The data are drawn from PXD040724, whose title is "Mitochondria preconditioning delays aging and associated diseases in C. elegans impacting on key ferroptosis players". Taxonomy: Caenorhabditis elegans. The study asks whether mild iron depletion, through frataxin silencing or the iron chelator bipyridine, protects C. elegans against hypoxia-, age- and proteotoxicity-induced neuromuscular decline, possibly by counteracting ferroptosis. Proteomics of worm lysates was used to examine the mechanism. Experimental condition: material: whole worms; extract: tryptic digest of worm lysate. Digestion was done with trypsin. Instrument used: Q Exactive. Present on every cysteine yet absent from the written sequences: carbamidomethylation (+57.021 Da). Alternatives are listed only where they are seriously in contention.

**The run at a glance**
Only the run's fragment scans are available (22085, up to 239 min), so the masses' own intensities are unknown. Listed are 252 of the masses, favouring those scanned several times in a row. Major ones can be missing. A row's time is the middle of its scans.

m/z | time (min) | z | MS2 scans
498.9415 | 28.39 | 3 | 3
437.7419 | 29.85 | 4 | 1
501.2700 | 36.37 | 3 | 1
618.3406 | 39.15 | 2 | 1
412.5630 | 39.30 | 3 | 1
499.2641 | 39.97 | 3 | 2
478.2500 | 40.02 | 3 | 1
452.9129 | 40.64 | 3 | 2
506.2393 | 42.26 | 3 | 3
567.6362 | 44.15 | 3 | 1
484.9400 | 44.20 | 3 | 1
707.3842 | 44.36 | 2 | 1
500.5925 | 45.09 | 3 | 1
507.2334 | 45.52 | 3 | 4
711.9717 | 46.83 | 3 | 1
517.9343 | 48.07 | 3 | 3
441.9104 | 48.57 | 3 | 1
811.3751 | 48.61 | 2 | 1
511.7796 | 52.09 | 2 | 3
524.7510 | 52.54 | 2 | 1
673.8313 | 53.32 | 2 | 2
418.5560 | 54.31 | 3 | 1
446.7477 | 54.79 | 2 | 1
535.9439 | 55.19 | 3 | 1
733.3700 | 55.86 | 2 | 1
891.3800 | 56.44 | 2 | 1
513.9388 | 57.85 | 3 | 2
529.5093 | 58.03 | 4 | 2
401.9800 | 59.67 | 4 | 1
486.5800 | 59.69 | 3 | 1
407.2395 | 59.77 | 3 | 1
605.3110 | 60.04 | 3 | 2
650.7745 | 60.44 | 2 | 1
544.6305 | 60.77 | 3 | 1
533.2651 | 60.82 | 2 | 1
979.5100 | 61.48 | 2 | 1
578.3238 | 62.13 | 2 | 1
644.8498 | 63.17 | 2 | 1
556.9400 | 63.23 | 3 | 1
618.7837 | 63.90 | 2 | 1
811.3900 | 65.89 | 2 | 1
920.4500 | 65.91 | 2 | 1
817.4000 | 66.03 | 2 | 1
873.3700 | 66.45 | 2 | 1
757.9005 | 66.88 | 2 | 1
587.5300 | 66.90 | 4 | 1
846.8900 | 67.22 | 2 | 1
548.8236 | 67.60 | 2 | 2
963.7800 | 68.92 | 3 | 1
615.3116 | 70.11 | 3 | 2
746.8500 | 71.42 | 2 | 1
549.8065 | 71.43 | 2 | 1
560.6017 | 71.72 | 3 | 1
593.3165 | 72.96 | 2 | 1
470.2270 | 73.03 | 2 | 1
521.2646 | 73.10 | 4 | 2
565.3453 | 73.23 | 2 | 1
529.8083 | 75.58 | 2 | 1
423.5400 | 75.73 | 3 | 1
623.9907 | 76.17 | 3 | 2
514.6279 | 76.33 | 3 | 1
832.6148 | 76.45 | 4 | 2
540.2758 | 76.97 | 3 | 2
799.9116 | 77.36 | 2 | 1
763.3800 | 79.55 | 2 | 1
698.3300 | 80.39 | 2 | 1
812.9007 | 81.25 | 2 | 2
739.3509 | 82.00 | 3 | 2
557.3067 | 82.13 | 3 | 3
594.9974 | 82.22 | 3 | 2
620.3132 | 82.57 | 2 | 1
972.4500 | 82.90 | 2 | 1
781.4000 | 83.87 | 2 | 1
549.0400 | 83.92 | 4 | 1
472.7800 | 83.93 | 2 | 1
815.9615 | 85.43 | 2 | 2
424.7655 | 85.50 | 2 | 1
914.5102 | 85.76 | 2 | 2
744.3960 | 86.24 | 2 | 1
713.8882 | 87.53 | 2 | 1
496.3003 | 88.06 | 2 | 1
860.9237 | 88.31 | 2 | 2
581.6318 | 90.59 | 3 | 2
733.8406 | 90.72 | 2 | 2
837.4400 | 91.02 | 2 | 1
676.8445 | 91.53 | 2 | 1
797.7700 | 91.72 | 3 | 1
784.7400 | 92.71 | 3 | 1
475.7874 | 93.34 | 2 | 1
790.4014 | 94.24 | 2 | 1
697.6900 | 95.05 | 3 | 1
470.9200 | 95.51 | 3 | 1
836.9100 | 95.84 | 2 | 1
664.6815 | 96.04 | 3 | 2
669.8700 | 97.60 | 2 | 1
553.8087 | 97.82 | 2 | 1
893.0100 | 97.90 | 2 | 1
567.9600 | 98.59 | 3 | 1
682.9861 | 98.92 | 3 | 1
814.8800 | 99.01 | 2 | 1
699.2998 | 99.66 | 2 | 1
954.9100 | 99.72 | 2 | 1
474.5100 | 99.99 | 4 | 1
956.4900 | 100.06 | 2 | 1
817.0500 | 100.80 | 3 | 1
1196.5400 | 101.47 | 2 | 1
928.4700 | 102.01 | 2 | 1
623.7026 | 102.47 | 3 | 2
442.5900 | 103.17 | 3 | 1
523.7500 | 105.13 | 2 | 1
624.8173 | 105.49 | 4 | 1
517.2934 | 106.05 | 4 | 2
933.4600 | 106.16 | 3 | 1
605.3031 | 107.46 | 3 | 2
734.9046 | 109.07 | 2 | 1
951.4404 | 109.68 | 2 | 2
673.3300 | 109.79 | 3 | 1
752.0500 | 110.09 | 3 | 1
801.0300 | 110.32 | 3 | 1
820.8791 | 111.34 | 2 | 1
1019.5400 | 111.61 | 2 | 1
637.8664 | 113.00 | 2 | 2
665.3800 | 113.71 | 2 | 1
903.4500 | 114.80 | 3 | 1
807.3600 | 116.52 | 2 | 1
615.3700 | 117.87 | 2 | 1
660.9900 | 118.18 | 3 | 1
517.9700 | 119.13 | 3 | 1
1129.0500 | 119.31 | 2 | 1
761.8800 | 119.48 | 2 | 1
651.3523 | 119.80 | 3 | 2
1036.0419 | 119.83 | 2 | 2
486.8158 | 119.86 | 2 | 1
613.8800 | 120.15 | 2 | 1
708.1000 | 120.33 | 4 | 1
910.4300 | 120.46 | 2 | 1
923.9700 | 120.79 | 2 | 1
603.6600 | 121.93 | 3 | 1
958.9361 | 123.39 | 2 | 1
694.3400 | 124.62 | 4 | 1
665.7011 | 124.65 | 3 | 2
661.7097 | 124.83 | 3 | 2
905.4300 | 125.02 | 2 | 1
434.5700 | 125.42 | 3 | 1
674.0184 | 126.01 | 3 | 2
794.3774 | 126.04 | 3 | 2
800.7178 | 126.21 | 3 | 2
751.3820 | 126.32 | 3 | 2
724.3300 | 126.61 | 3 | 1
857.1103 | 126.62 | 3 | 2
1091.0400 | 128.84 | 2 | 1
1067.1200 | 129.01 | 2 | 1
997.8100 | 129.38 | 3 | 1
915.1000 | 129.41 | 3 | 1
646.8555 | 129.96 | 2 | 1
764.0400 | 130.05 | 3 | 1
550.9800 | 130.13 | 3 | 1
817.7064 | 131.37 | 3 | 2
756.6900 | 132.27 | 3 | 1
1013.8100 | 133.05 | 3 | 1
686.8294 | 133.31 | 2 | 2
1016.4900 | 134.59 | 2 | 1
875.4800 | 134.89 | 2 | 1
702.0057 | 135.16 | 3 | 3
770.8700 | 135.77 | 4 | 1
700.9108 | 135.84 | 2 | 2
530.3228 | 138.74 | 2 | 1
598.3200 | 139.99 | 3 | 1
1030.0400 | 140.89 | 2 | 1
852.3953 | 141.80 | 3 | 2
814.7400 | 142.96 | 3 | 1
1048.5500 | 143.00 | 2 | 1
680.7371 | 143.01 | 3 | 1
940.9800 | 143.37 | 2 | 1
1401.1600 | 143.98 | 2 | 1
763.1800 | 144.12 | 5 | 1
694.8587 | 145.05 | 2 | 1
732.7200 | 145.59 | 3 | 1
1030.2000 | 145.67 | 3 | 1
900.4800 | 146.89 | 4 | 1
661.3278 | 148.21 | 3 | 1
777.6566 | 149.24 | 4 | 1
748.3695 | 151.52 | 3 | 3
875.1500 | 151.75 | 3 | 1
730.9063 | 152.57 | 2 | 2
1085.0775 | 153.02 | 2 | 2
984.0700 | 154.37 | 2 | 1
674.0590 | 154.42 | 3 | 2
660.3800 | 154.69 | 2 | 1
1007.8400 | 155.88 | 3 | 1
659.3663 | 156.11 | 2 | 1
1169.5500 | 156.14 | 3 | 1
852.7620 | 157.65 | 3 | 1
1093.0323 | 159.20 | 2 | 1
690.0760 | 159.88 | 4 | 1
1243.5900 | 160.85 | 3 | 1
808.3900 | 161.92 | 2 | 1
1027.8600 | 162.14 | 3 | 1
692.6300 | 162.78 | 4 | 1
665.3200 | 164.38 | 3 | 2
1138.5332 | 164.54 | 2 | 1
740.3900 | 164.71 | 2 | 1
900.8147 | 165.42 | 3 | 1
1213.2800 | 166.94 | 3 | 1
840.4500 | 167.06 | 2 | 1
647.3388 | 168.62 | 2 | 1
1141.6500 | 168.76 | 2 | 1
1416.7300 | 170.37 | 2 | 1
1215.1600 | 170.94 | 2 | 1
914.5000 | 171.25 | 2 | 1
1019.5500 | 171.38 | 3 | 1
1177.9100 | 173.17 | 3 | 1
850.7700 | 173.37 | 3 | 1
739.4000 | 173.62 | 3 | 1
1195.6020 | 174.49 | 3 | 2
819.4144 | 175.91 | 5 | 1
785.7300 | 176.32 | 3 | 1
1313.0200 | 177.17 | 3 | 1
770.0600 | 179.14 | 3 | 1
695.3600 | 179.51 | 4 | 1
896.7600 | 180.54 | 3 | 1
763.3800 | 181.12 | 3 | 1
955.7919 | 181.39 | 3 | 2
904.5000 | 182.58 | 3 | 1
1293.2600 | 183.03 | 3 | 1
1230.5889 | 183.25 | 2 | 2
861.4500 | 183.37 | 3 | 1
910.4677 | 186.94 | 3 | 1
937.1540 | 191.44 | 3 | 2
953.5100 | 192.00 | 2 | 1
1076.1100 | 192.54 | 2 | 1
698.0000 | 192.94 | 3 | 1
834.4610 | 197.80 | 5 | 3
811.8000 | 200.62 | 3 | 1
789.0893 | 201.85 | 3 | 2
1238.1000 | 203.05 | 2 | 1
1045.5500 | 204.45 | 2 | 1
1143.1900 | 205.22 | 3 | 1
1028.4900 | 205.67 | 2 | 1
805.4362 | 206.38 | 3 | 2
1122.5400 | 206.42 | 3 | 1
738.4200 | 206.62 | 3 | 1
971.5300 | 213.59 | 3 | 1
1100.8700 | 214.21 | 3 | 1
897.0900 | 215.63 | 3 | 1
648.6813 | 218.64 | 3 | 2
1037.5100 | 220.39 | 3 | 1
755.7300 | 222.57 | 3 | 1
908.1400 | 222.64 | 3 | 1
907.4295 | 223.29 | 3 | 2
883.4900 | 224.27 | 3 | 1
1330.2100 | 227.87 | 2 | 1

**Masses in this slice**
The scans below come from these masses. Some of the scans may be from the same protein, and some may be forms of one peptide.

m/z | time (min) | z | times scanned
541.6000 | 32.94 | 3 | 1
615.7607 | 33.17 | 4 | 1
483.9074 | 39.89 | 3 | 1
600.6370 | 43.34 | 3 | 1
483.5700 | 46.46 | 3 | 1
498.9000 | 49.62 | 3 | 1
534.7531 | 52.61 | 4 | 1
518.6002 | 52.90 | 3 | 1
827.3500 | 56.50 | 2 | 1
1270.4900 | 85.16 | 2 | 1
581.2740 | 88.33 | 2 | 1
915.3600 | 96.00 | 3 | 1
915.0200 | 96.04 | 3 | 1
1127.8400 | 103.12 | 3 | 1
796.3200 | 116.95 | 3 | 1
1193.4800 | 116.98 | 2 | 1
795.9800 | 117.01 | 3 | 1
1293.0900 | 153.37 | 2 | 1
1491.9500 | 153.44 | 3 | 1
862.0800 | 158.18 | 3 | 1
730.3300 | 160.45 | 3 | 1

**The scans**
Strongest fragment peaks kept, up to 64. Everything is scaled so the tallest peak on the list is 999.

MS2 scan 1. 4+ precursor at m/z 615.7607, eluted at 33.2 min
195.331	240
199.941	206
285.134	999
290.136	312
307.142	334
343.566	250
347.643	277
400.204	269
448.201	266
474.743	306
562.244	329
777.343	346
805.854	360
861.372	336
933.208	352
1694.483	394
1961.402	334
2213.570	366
Identified fragments: 307.142 is y2 +CK; 777.343 is y12²⁺; 805.854 is y13²⁺ +G; 285.134 is b2 +FH; 448.201 is b3 +Y; 562.244 is b5 +GG; 861.372 is y14-NH3²⁺
Candidates, best first:
1) FHYGGCQGTNNRFDNEQQCK (confidence 0.90)
From: Papilin (mig-6, O76840)

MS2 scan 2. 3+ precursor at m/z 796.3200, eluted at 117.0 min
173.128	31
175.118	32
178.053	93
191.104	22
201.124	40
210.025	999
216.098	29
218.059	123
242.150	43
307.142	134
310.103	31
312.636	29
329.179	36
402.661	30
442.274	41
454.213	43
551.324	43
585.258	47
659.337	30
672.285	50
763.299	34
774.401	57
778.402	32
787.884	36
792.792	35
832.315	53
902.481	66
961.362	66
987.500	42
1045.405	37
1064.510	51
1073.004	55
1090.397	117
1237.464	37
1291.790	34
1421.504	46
Identified fragments: 307.142 is y2 +CK; 454.213 is y3 +F; 585.258 is y4 +M; 672.285 is y5 +S; 832.315 is y6 +C; 961.362 is y7 +E; 1090.397 is y8 +E; 1237.464 is y9 +F; 218.059 is b2 +GC; 1421.504 is y11-NH3; 1045.405 is b10-NH3
Candidates, best first:
1) GCLGNANNFNSFEECSMFCK selected as M+1 (confidence 0.75)
From: Papilin (mig-6, O76840), if the peptide is right

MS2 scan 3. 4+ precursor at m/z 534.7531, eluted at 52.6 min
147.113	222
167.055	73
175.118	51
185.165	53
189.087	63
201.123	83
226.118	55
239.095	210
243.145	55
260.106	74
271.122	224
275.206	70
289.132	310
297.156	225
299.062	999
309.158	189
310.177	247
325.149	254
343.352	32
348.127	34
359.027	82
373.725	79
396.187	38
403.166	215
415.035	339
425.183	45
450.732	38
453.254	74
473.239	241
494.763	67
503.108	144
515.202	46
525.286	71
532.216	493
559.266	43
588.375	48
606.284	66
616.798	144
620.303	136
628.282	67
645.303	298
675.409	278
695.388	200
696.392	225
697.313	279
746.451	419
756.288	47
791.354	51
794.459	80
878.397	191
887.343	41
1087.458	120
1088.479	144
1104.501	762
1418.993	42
Identified fragments: 147.113 is y1 +K; 310.177 is y2 +Y; 473.239 is y3 +Y; 620.303 is y4 +F; 396.187 is y6²⁺ +GN; 878.397 is y7 +S; 1104.501 is y9 +PE; 616.798 is y10²⁺ +K; 243.145 is b2 +NK; 532.216 is b4 +CE; 645.303 is b5 +L; 1087.458 is y9-NH3; 226.118 is b2-NH3; 515.202 is b4-NH3; 628.282 is b5-NH3; 403.166 is int CEL; 425.183 is int NFY
Candidates, best first:
1) NKCELVCKPESGNFYYK (confidence 0.99)
From: Papilin (mig-6, O76840)

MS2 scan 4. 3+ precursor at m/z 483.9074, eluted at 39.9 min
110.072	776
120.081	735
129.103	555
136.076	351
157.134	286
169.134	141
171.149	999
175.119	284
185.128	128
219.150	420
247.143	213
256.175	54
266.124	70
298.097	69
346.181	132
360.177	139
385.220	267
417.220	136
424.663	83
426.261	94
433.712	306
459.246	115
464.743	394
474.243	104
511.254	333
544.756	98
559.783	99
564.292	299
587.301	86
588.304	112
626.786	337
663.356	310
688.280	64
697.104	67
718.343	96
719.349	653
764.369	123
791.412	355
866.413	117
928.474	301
Identified fragments: 175.119 is y1 +R; 346.181 is y3 +NG; 417.220 is y4 +A; 564.292 is y5 +F; 663.356 is y6 +V; 791.412 is y7 +Q; 928.474 is y8 +H; 464.743 is y8²⁺; 544.756 is y9²⁺ +C; 171.149 is a2; 219.150 is int VF-CO; 247.143 is int VF; 266.124 is int HQ; 298.097 is int CH; 110.072 is imm(H); 120.081 is imm(F); 136.076 is imm(Y)
Candidates, best first:
1) VVYCHQVFANGR (confidence 0.99)
From: Papilin (mig-6, O76840)

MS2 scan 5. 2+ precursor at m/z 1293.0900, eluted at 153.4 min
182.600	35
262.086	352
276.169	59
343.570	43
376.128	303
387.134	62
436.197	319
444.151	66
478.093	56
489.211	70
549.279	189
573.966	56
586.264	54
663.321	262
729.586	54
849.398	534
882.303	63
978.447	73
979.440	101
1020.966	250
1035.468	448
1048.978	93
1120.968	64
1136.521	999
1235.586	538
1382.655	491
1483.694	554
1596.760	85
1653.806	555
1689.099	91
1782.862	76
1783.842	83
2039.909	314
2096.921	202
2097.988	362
Identified fragments: 276.169 is y2 +TR; 436.197 is y3 +C; 549.279 is y4 +L; 663.321 is y5 +N; 849.398 is y6 +W; 978.447 is y7 +E; 1035.468 is y8 +G; 1136.521 is y9 +T; 1235.586 is y10 +V; 1382.655 is y11 +F; 1483.694 is y12 +T; 1596.760 is y13 +L; 1653.806 is y14 +G; 1782.862 is y15 +E; 2039.909 is y17 +PC; 2096.921 is y18 +G; 1048.978 is y18²⁺; 262.086 is b2 +TC; 376.128 is b3 +N; 489.211 is b4 +L; 387.134 is int PCE; 444.151 is int GPCE
Candidates, best first:
1) TCNLGPCEGLTFVTGEWNLCTR (confidence 0.99)
From: Papilin (mig-6, O76840)

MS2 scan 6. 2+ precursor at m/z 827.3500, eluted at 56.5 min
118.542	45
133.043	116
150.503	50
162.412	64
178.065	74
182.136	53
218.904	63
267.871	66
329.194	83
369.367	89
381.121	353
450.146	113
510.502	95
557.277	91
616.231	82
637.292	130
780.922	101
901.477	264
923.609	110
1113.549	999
Identified fragments: 329.194 is y3 +GPR; 901.477 is y9; 1113.549 is y11 +PD; 557.277 is y11²⁺; 637.292 is y12²⁺ +C; 381.121 is b3 +YGC; 133.043 is imm(C(cam))
Candidates, best first:
1) YGCCPDGETTALGPR (confidence 0.90)
From: Papilin (mig-6, O76840)

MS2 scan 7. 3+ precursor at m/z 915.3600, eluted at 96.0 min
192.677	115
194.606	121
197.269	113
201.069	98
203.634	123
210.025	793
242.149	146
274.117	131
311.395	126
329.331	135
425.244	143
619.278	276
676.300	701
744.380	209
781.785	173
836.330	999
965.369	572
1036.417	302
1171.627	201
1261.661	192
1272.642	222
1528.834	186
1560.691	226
Identified fragments: 619.278 is y6; 676.300 is y7 +G; 836.330 is y8 +C; 965.369 is y9 +E; 1036.417 is y10 +A; 274.117 is int SW
Candidates, best first:
1) CTGTWYTSSWSECTAECGGGSQDR selected as M+1 (confidence 0.60)
From: Papilin (mig-6, O76840), if the peptide is right

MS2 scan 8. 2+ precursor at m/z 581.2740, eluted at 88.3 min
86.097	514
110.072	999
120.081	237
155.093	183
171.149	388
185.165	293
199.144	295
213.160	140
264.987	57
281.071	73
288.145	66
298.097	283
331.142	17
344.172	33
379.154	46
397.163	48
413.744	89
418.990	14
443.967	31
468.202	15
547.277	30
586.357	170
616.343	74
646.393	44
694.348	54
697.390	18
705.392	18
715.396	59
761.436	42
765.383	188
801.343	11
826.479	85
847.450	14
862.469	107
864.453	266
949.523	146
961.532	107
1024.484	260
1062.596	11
Identified fragments: 547.277 is y3 +WWR; 694.348 is y4 +F; 765.383 is y5 +A; 864.453 is y6 +V; 1024.484 is y7 +C; 298.097 is b2 +HC; 397.163 is b3 +V; 468.202 is b4 +A; 801.343 is b6 +FW; 344.172 is y2-NH3; 379.154 is b3-H2O; 331.142 is int CVA; 110.072 is imm(H); 120.081 is imm(F)
Candidates, best first:
1) HCVAFWWR (confidence 0.99)
From: Papilin (mig-6, O76840)

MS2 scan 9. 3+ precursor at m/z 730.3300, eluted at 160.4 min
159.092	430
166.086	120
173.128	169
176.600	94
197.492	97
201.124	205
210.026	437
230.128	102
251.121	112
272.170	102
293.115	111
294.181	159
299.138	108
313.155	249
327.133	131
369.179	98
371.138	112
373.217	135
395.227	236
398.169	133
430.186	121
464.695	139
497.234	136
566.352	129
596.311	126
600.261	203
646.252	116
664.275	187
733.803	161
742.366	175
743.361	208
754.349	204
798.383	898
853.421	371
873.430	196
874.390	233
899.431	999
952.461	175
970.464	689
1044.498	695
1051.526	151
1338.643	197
Identified fragments: 294.181 is y2 +FK; 395.227 is y3 +T; 798.383 is y7; 899.431 is y8 +T; 970.464 is y9 +A; 664.275 is b6; 952.461 is y9-H2O; 1051.526 is y10-H2O; 754.349 is y13-NH3²⁺; 646.252 is b6-H2O; 173.128 is int VT-CO; 201.124 is int VT; 293.115 is int YE; 299.138 is int YY-CO; 327.133 is int YY; 159.092 is imm(W)
Candidates, best first:
1) GAFDSWYYEVATGSCVTFK selected as M+1 (confidence 0.90)
From: Papilin (mig-6, O76840)

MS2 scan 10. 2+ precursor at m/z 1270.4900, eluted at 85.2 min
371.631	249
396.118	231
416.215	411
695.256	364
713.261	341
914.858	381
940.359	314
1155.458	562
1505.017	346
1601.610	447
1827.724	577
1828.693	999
Identified fragments: 416.215 is y4; 940.359 is y8; 1155.458 is y10 +SQ; 1601.610 is y14; 1827.724 is y16 +PE; 713.261 is b7; 695.256 is b7-H2O
Candidates, best first:
1) GAGFYGCPESCAQSQFGCCPDGK (confidence 0.60)
From: Papilin (mig-6, O76840), if the peptide is right

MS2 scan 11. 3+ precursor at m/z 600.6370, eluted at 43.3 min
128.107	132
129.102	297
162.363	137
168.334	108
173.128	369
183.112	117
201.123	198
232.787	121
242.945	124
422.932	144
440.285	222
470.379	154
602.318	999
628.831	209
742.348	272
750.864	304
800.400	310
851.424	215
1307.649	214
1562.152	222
Identified fragments: 440.285 is y4; 628.831 is y11²⁺; 750.864 is y13²⁺ +ED; 800.400 is y14²⁺ +V; 201.123 is b2 +VT; 129.102 is y1-H2O; 742.348 is y13-NH3²⁺; 183.112 is b2-H2O; 173.128 is a2
Candidates, best first:
1) VTVEDGNCTVERPPVK (confidence 0.90)
From: Papilin (mig-6, O76840)

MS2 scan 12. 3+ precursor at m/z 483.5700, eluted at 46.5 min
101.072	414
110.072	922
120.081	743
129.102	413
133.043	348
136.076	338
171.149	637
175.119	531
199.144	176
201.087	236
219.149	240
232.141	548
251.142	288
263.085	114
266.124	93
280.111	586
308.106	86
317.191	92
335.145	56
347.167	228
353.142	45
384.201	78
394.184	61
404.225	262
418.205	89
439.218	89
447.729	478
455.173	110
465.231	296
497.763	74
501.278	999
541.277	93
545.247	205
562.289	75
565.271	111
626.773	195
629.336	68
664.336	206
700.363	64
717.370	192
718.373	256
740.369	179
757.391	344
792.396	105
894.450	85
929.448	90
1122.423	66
Identified fragments: 175.119 is y1 +R; 317.191 is y3 +AA; 404.225 is y4 +S; 501.278 is y5 +P; 251.142 is y5²⁺; 629.336 is y6 +Q; 700.363 is y7 +A; 757.391 is y8 +G; 894.450 is y9 +H; 447.729 is y9²⁺; 308.106 is b2 +CF; 455.173 is b3 +F; 740.369 is y8-NH3; 439.218 is y9-NH3²⁺; 562.289 is y11-NH3²⁺; 133.043 is a1; 280.111 is a2; 266.124 is int HGA; 384.201 is int FVH; 394.184 is int HGAQ; 101.072 is imm(Q); 110.072 is imm(H); 120.081 is imm(F)
Candidates, best first:
1) CFFVHGAQPSAAR selected as M+1 (confidence 0.99)
From: Papilin (mig-6, O76840)

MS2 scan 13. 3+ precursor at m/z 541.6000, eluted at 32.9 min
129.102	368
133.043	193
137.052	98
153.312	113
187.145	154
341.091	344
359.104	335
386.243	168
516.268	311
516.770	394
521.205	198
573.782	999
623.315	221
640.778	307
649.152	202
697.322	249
Identified fragments: 521.205 is y4; 640.778 is y11²⁺; 697.322 is y12²⁺ +I; 133.043 is imm(C(cam))
Candidates, best first:
1) KTIAFGPHYSGCER (confidence 0.60)
From: Papilin (mig-6, O76840), if the peptide is right

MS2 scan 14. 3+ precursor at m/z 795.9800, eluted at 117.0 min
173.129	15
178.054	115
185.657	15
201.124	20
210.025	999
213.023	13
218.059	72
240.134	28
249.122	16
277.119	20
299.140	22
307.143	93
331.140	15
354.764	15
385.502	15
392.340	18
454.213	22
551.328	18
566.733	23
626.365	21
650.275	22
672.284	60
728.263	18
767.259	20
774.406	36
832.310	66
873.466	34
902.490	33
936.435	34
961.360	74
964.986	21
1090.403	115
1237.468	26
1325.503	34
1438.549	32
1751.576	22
Identified fragments: 307.143 is y2 +CK; 454.213 is y3 +F; 672.284 is y5 +SM; 832.310 is y6 +C; 961.360 is y7 +E; 1090.403 is y8 +E; 1237.468 is y9 +F; 1438.549 is y11 +NS; 218.059 is b2 +GC; 331.140 is b3 +L
Candidates, best first:
1) GCLGNANNFNSFEECSMFCK (confidence 0.99)
From: Papilin (mig-6, O76840)

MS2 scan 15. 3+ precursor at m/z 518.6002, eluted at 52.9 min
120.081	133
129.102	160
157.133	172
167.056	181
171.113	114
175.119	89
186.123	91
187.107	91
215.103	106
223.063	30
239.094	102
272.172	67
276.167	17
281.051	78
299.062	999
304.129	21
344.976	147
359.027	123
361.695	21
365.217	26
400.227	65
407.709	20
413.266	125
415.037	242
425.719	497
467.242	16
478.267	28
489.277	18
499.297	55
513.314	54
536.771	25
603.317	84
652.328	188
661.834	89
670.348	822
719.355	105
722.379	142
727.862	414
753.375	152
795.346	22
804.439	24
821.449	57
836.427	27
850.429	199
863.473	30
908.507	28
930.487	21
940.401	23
Identified fragments: 175.119 is y1 +R; 272.172 is y2 +P; 400.227 is y3 +Q; 513.314 is y4 +L; 536.771 is y8²⁺; 670.348 is y11²⁺ +GPL; 727.862 is y12²⁺ +D; 215.103 is b2 +VD; 661.834 is y11-NH3²⁺; 719.355 is y12-NH3²⁺; 187.107 is a2
Candidates, best first:
1) VDGPLRCDQLQPR (confidence 0.99)
From: Papilin (mig-6, O76840)

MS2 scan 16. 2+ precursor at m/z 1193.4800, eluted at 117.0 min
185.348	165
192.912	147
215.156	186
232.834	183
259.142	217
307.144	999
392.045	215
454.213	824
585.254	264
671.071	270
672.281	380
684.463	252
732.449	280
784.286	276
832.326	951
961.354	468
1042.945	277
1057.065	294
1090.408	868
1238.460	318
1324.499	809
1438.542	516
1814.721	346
Same neutral mass as scan 14, at another charge and at about the same time. Recurring here: that scan's y2, y3, y5, y6, y7, y8 and y11.
Identified fragments: 307.144 is y2 +CK; 454.213 is y3 +F; 585.254 is y4 +M; 672.281 is y5 +S; 832.326 is y6 +C; 961.354 is y7 +E; 1090.408 is y8 +E; 1324.499 is y10 +SF; 1438.542 is y11 +N
Candidates, best first:
1) GCLGNANNFNSFEECSMFCK (confidence 0.90)
From: Papilin (mig-6, O76840)

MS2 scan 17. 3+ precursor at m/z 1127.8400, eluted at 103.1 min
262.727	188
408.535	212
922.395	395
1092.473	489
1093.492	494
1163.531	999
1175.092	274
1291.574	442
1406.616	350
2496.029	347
Identified fragments: 922.395 is y8; 1163.531 is y11 +AGI; 1291.574 is y13 +GA; 1406.616 is y14 +D
Candidates, best first:
1) DQCESLCVKPASEAASAGIDGAAGINSVCDEAK selected as M+1 (confidence 0.55)
From: Papilin (mig-6, O76840), if the peptide is right

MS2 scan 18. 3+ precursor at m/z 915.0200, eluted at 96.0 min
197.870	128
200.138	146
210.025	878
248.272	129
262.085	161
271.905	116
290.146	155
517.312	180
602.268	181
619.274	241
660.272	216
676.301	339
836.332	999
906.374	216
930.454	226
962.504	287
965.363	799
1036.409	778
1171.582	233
Identified fragments: 290.146 is y2 +DR; 619.274 is y6; 676.301 is y7 +G; 836.332 is y8 +C; 965.363 is y9 +E; 1036.409 is y10 +A; 262.085 is b2 +CT
Candidates, best first:
1) CTGTWYTSSWSECTAECGGGSQDR (confidence 0.90)
From: Papilin (mig-6, O76840)

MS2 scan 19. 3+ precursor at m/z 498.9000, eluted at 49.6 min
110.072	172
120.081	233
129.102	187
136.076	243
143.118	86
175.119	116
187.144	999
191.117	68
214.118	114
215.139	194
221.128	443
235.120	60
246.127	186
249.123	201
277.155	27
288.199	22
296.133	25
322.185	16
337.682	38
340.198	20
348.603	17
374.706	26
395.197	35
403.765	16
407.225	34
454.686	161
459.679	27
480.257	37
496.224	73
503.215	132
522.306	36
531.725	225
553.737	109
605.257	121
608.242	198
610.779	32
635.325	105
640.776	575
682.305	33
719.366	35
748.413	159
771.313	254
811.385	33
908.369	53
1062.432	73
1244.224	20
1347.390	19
Identified fragments: 175.119 is y1 +R; 608.242 is y5; 771.313 is y6 +Y; 908.369 is y7 +H; 454.686 is y7²⁺; 503.215 is y8²⁺ +P; 1062.432 is y9 +G; 531.725 is y9²⁺; 605.257 is y10²⁺ +F; 640.776 is y11²⁺ +A; 215.139 is b2 +TI; 187.144 is a2; 235.120 is int PH; 110.072 is imm(H); 120.081 is imm(F); 136.076 is imm(Y)
Candidates, best first:
1) TIAFGPHYSGCER (confidence 0.99)
From: Papilin (mig-6, O76840)

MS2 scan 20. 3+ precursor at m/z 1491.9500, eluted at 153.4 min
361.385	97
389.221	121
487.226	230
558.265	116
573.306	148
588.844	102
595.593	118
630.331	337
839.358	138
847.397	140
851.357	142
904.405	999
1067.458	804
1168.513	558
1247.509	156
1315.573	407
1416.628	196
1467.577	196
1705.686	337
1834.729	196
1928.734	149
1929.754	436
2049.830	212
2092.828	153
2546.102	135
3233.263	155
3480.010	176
Identified fragments: 573.306 is y5; 630.331 is y6 +G; 847.397 is y8 +GC; 904.405 is y9 +G; 1067.458 is y10 +Y; 1168.513 is y11 +T; 1315.573 is y12 +F; 1416.628 is y13 +T; 1705.686 is y15 +CE; 1834.729 is y16 +E; 2049.830 is y18 +SQ; 487.226 is b4; 558.265 is b5 +A; 1467.577 is b13; 1929.754 is b16 +Q[Deamidated]WF; 2092.828 is b17 +Y; 1247.509 is b11-H2O
Candidates, best first:
1) SRQDAGPCETYSDQ[Deamidated]WFYNAFSQECETFTYGGCGGNLNR (confidence 0.45)
2) SRQDAGPCETYSDQWFYNAFSQECETFTYGGCGGNLNR selected as M+1 (confidence 0.35)
3) SRQDAGPCETYSDQWFYN[Deamidated]AFSQECETFTYGGCGGNLNR (confidence 0.05)
From: Papilin (mig-6, O76840)

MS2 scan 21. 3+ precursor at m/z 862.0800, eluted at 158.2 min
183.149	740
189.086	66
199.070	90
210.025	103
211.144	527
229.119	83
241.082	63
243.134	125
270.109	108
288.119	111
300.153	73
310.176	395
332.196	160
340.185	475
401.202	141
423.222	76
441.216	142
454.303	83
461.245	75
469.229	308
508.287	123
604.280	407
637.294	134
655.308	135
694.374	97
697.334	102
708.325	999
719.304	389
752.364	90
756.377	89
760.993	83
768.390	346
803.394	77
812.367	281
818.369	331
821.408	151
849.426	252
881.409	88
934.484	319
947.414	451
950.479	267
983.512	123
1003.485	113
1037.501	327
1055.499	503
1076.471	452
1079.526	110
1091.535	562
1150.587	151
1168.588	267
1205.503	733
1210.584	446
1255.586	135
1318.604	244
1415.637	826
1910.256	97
Identified fragments: 310.176 is y2 +YK; 441.216 is y3 +M; 604.280 is y4 +Y; 719.304 is y5 +D; 818.369 is y6 +V; 947.414 is y7 +E; 1076.471 is y8 +E; 1205.503 is y9 +E; 1318.604 is y10 +L; 1415.637 is y11 +P; 708.325 is y11²⁺; 288.119 is b3 +DTA; 401.202 is b4 +I; 821.408 is b7 +KYE; 1055.499 is b9 +FS; 1168.588 is b10 +I; 199.070 is b2-H2O; 270.109 is b3-H2O; 803.394 is b7-H2O; 1037.501 is b9-H2O; 1150.587 is b10-H2O; 189.086 is a2; 183.149 is int IP-CO; 211.144 is int IP; 229.119 is int EV; 243.134 is int LE; 340.185 is int PLE; 469.229 is int PLEE
Candidates, best first:
1) DTAIKYEFSIPLEEEVDYMYK selected as M+1 (confidence 0.99)
From: Papilin (mig-6, O76840)

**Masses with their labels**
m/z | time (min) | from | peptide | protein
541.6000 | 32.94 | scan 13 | KTIAFGPHYSGCER (uncertain) | mig-6, if the peptide is right
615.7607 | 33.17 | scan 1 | FHYGGCQGTNNRFDNEQQCK | mig-6
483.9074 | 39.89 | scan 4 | VVYCHQVFANGR | mig-6
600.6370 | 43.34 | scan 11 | VTVEDGNCTVERPPVK | mig-6
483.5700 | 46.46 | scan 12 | CFFVHGAQPSAAR selected as M+1 | mig-6
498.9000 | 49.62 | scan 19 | TIAFGPHYSGCER | mig-6
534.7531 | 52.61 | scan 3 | NKCELVCKPESGNFYYK | mig-6
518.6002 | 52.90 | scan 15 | VDGPLRCDQLQPR | mig-6
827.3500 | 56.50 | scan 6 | YGCCPDGETTALGPR | mig-6
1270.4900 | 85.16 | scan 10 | GAGFYGCPESCAQSQFGCCPDGK (uncertain) | mig-6, if the peptide is right
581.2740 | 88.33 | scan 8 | HCVAFWWR | mig-6
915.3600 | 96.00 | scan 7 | CTGTWYTSSWSECTAECGGGSQDR selected as M+1 (uncertain) | mig-6, if the peptide is right
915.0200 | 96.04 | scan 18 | CTGTWYTSSWSECTAECGGGSQDR | mig-6
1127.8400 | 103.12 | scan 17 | DQCESLCVKPASEAASAGIDGAAGINSVCDEAK selected as M+1 (uncertain) | mig-6, if the peptide is right
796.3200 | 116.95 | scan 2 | GCLGNANNFNSFEECSMFCK selected as M+1 (uncertain) | mig-6, if the peptide is right
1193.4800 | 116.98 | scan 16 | GCLGNANNFNSFEECSMFCK | mig-6
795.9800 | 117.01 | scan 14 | GCLGNANNFNSFEECSMFCK | mig-6
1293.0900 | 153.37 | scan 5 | TCNLGPCEGLTFVTGEWNLCTR | mig-6
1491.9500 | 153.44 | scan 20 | SRQDAGPCETYSDQ[Deamidated]WFYNAFSQECETFTYGGCGGNLNR (uncertain) | mig-6
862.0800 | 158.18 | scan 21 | DTAIKYEFSIPLEEEVDYMYK selected as M+1 | mig-6
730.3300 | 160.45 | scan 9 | GAFDSWYYEVATGSCVTFK selected as M+1 | mig-6

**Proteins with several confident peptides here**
- Scans 1, 3, 4, 5, 6, 8, 9, 11, 12, 14, 15, 16, 18, 19, 20 and 21: 15 peptides of Papilin (mig-6, O76840). These scans cover residues 155-171, 326-346, 426-437, 439-454, 518-539, 645-668, 897-909, 1023-1037, 1155-1167, 1176-1203, 1273-1310, 1321-1333, 1386-1404 and 1475-1494 of its 2167 residues. Scans 2, 7, 10, 13 and 17 may belong here too.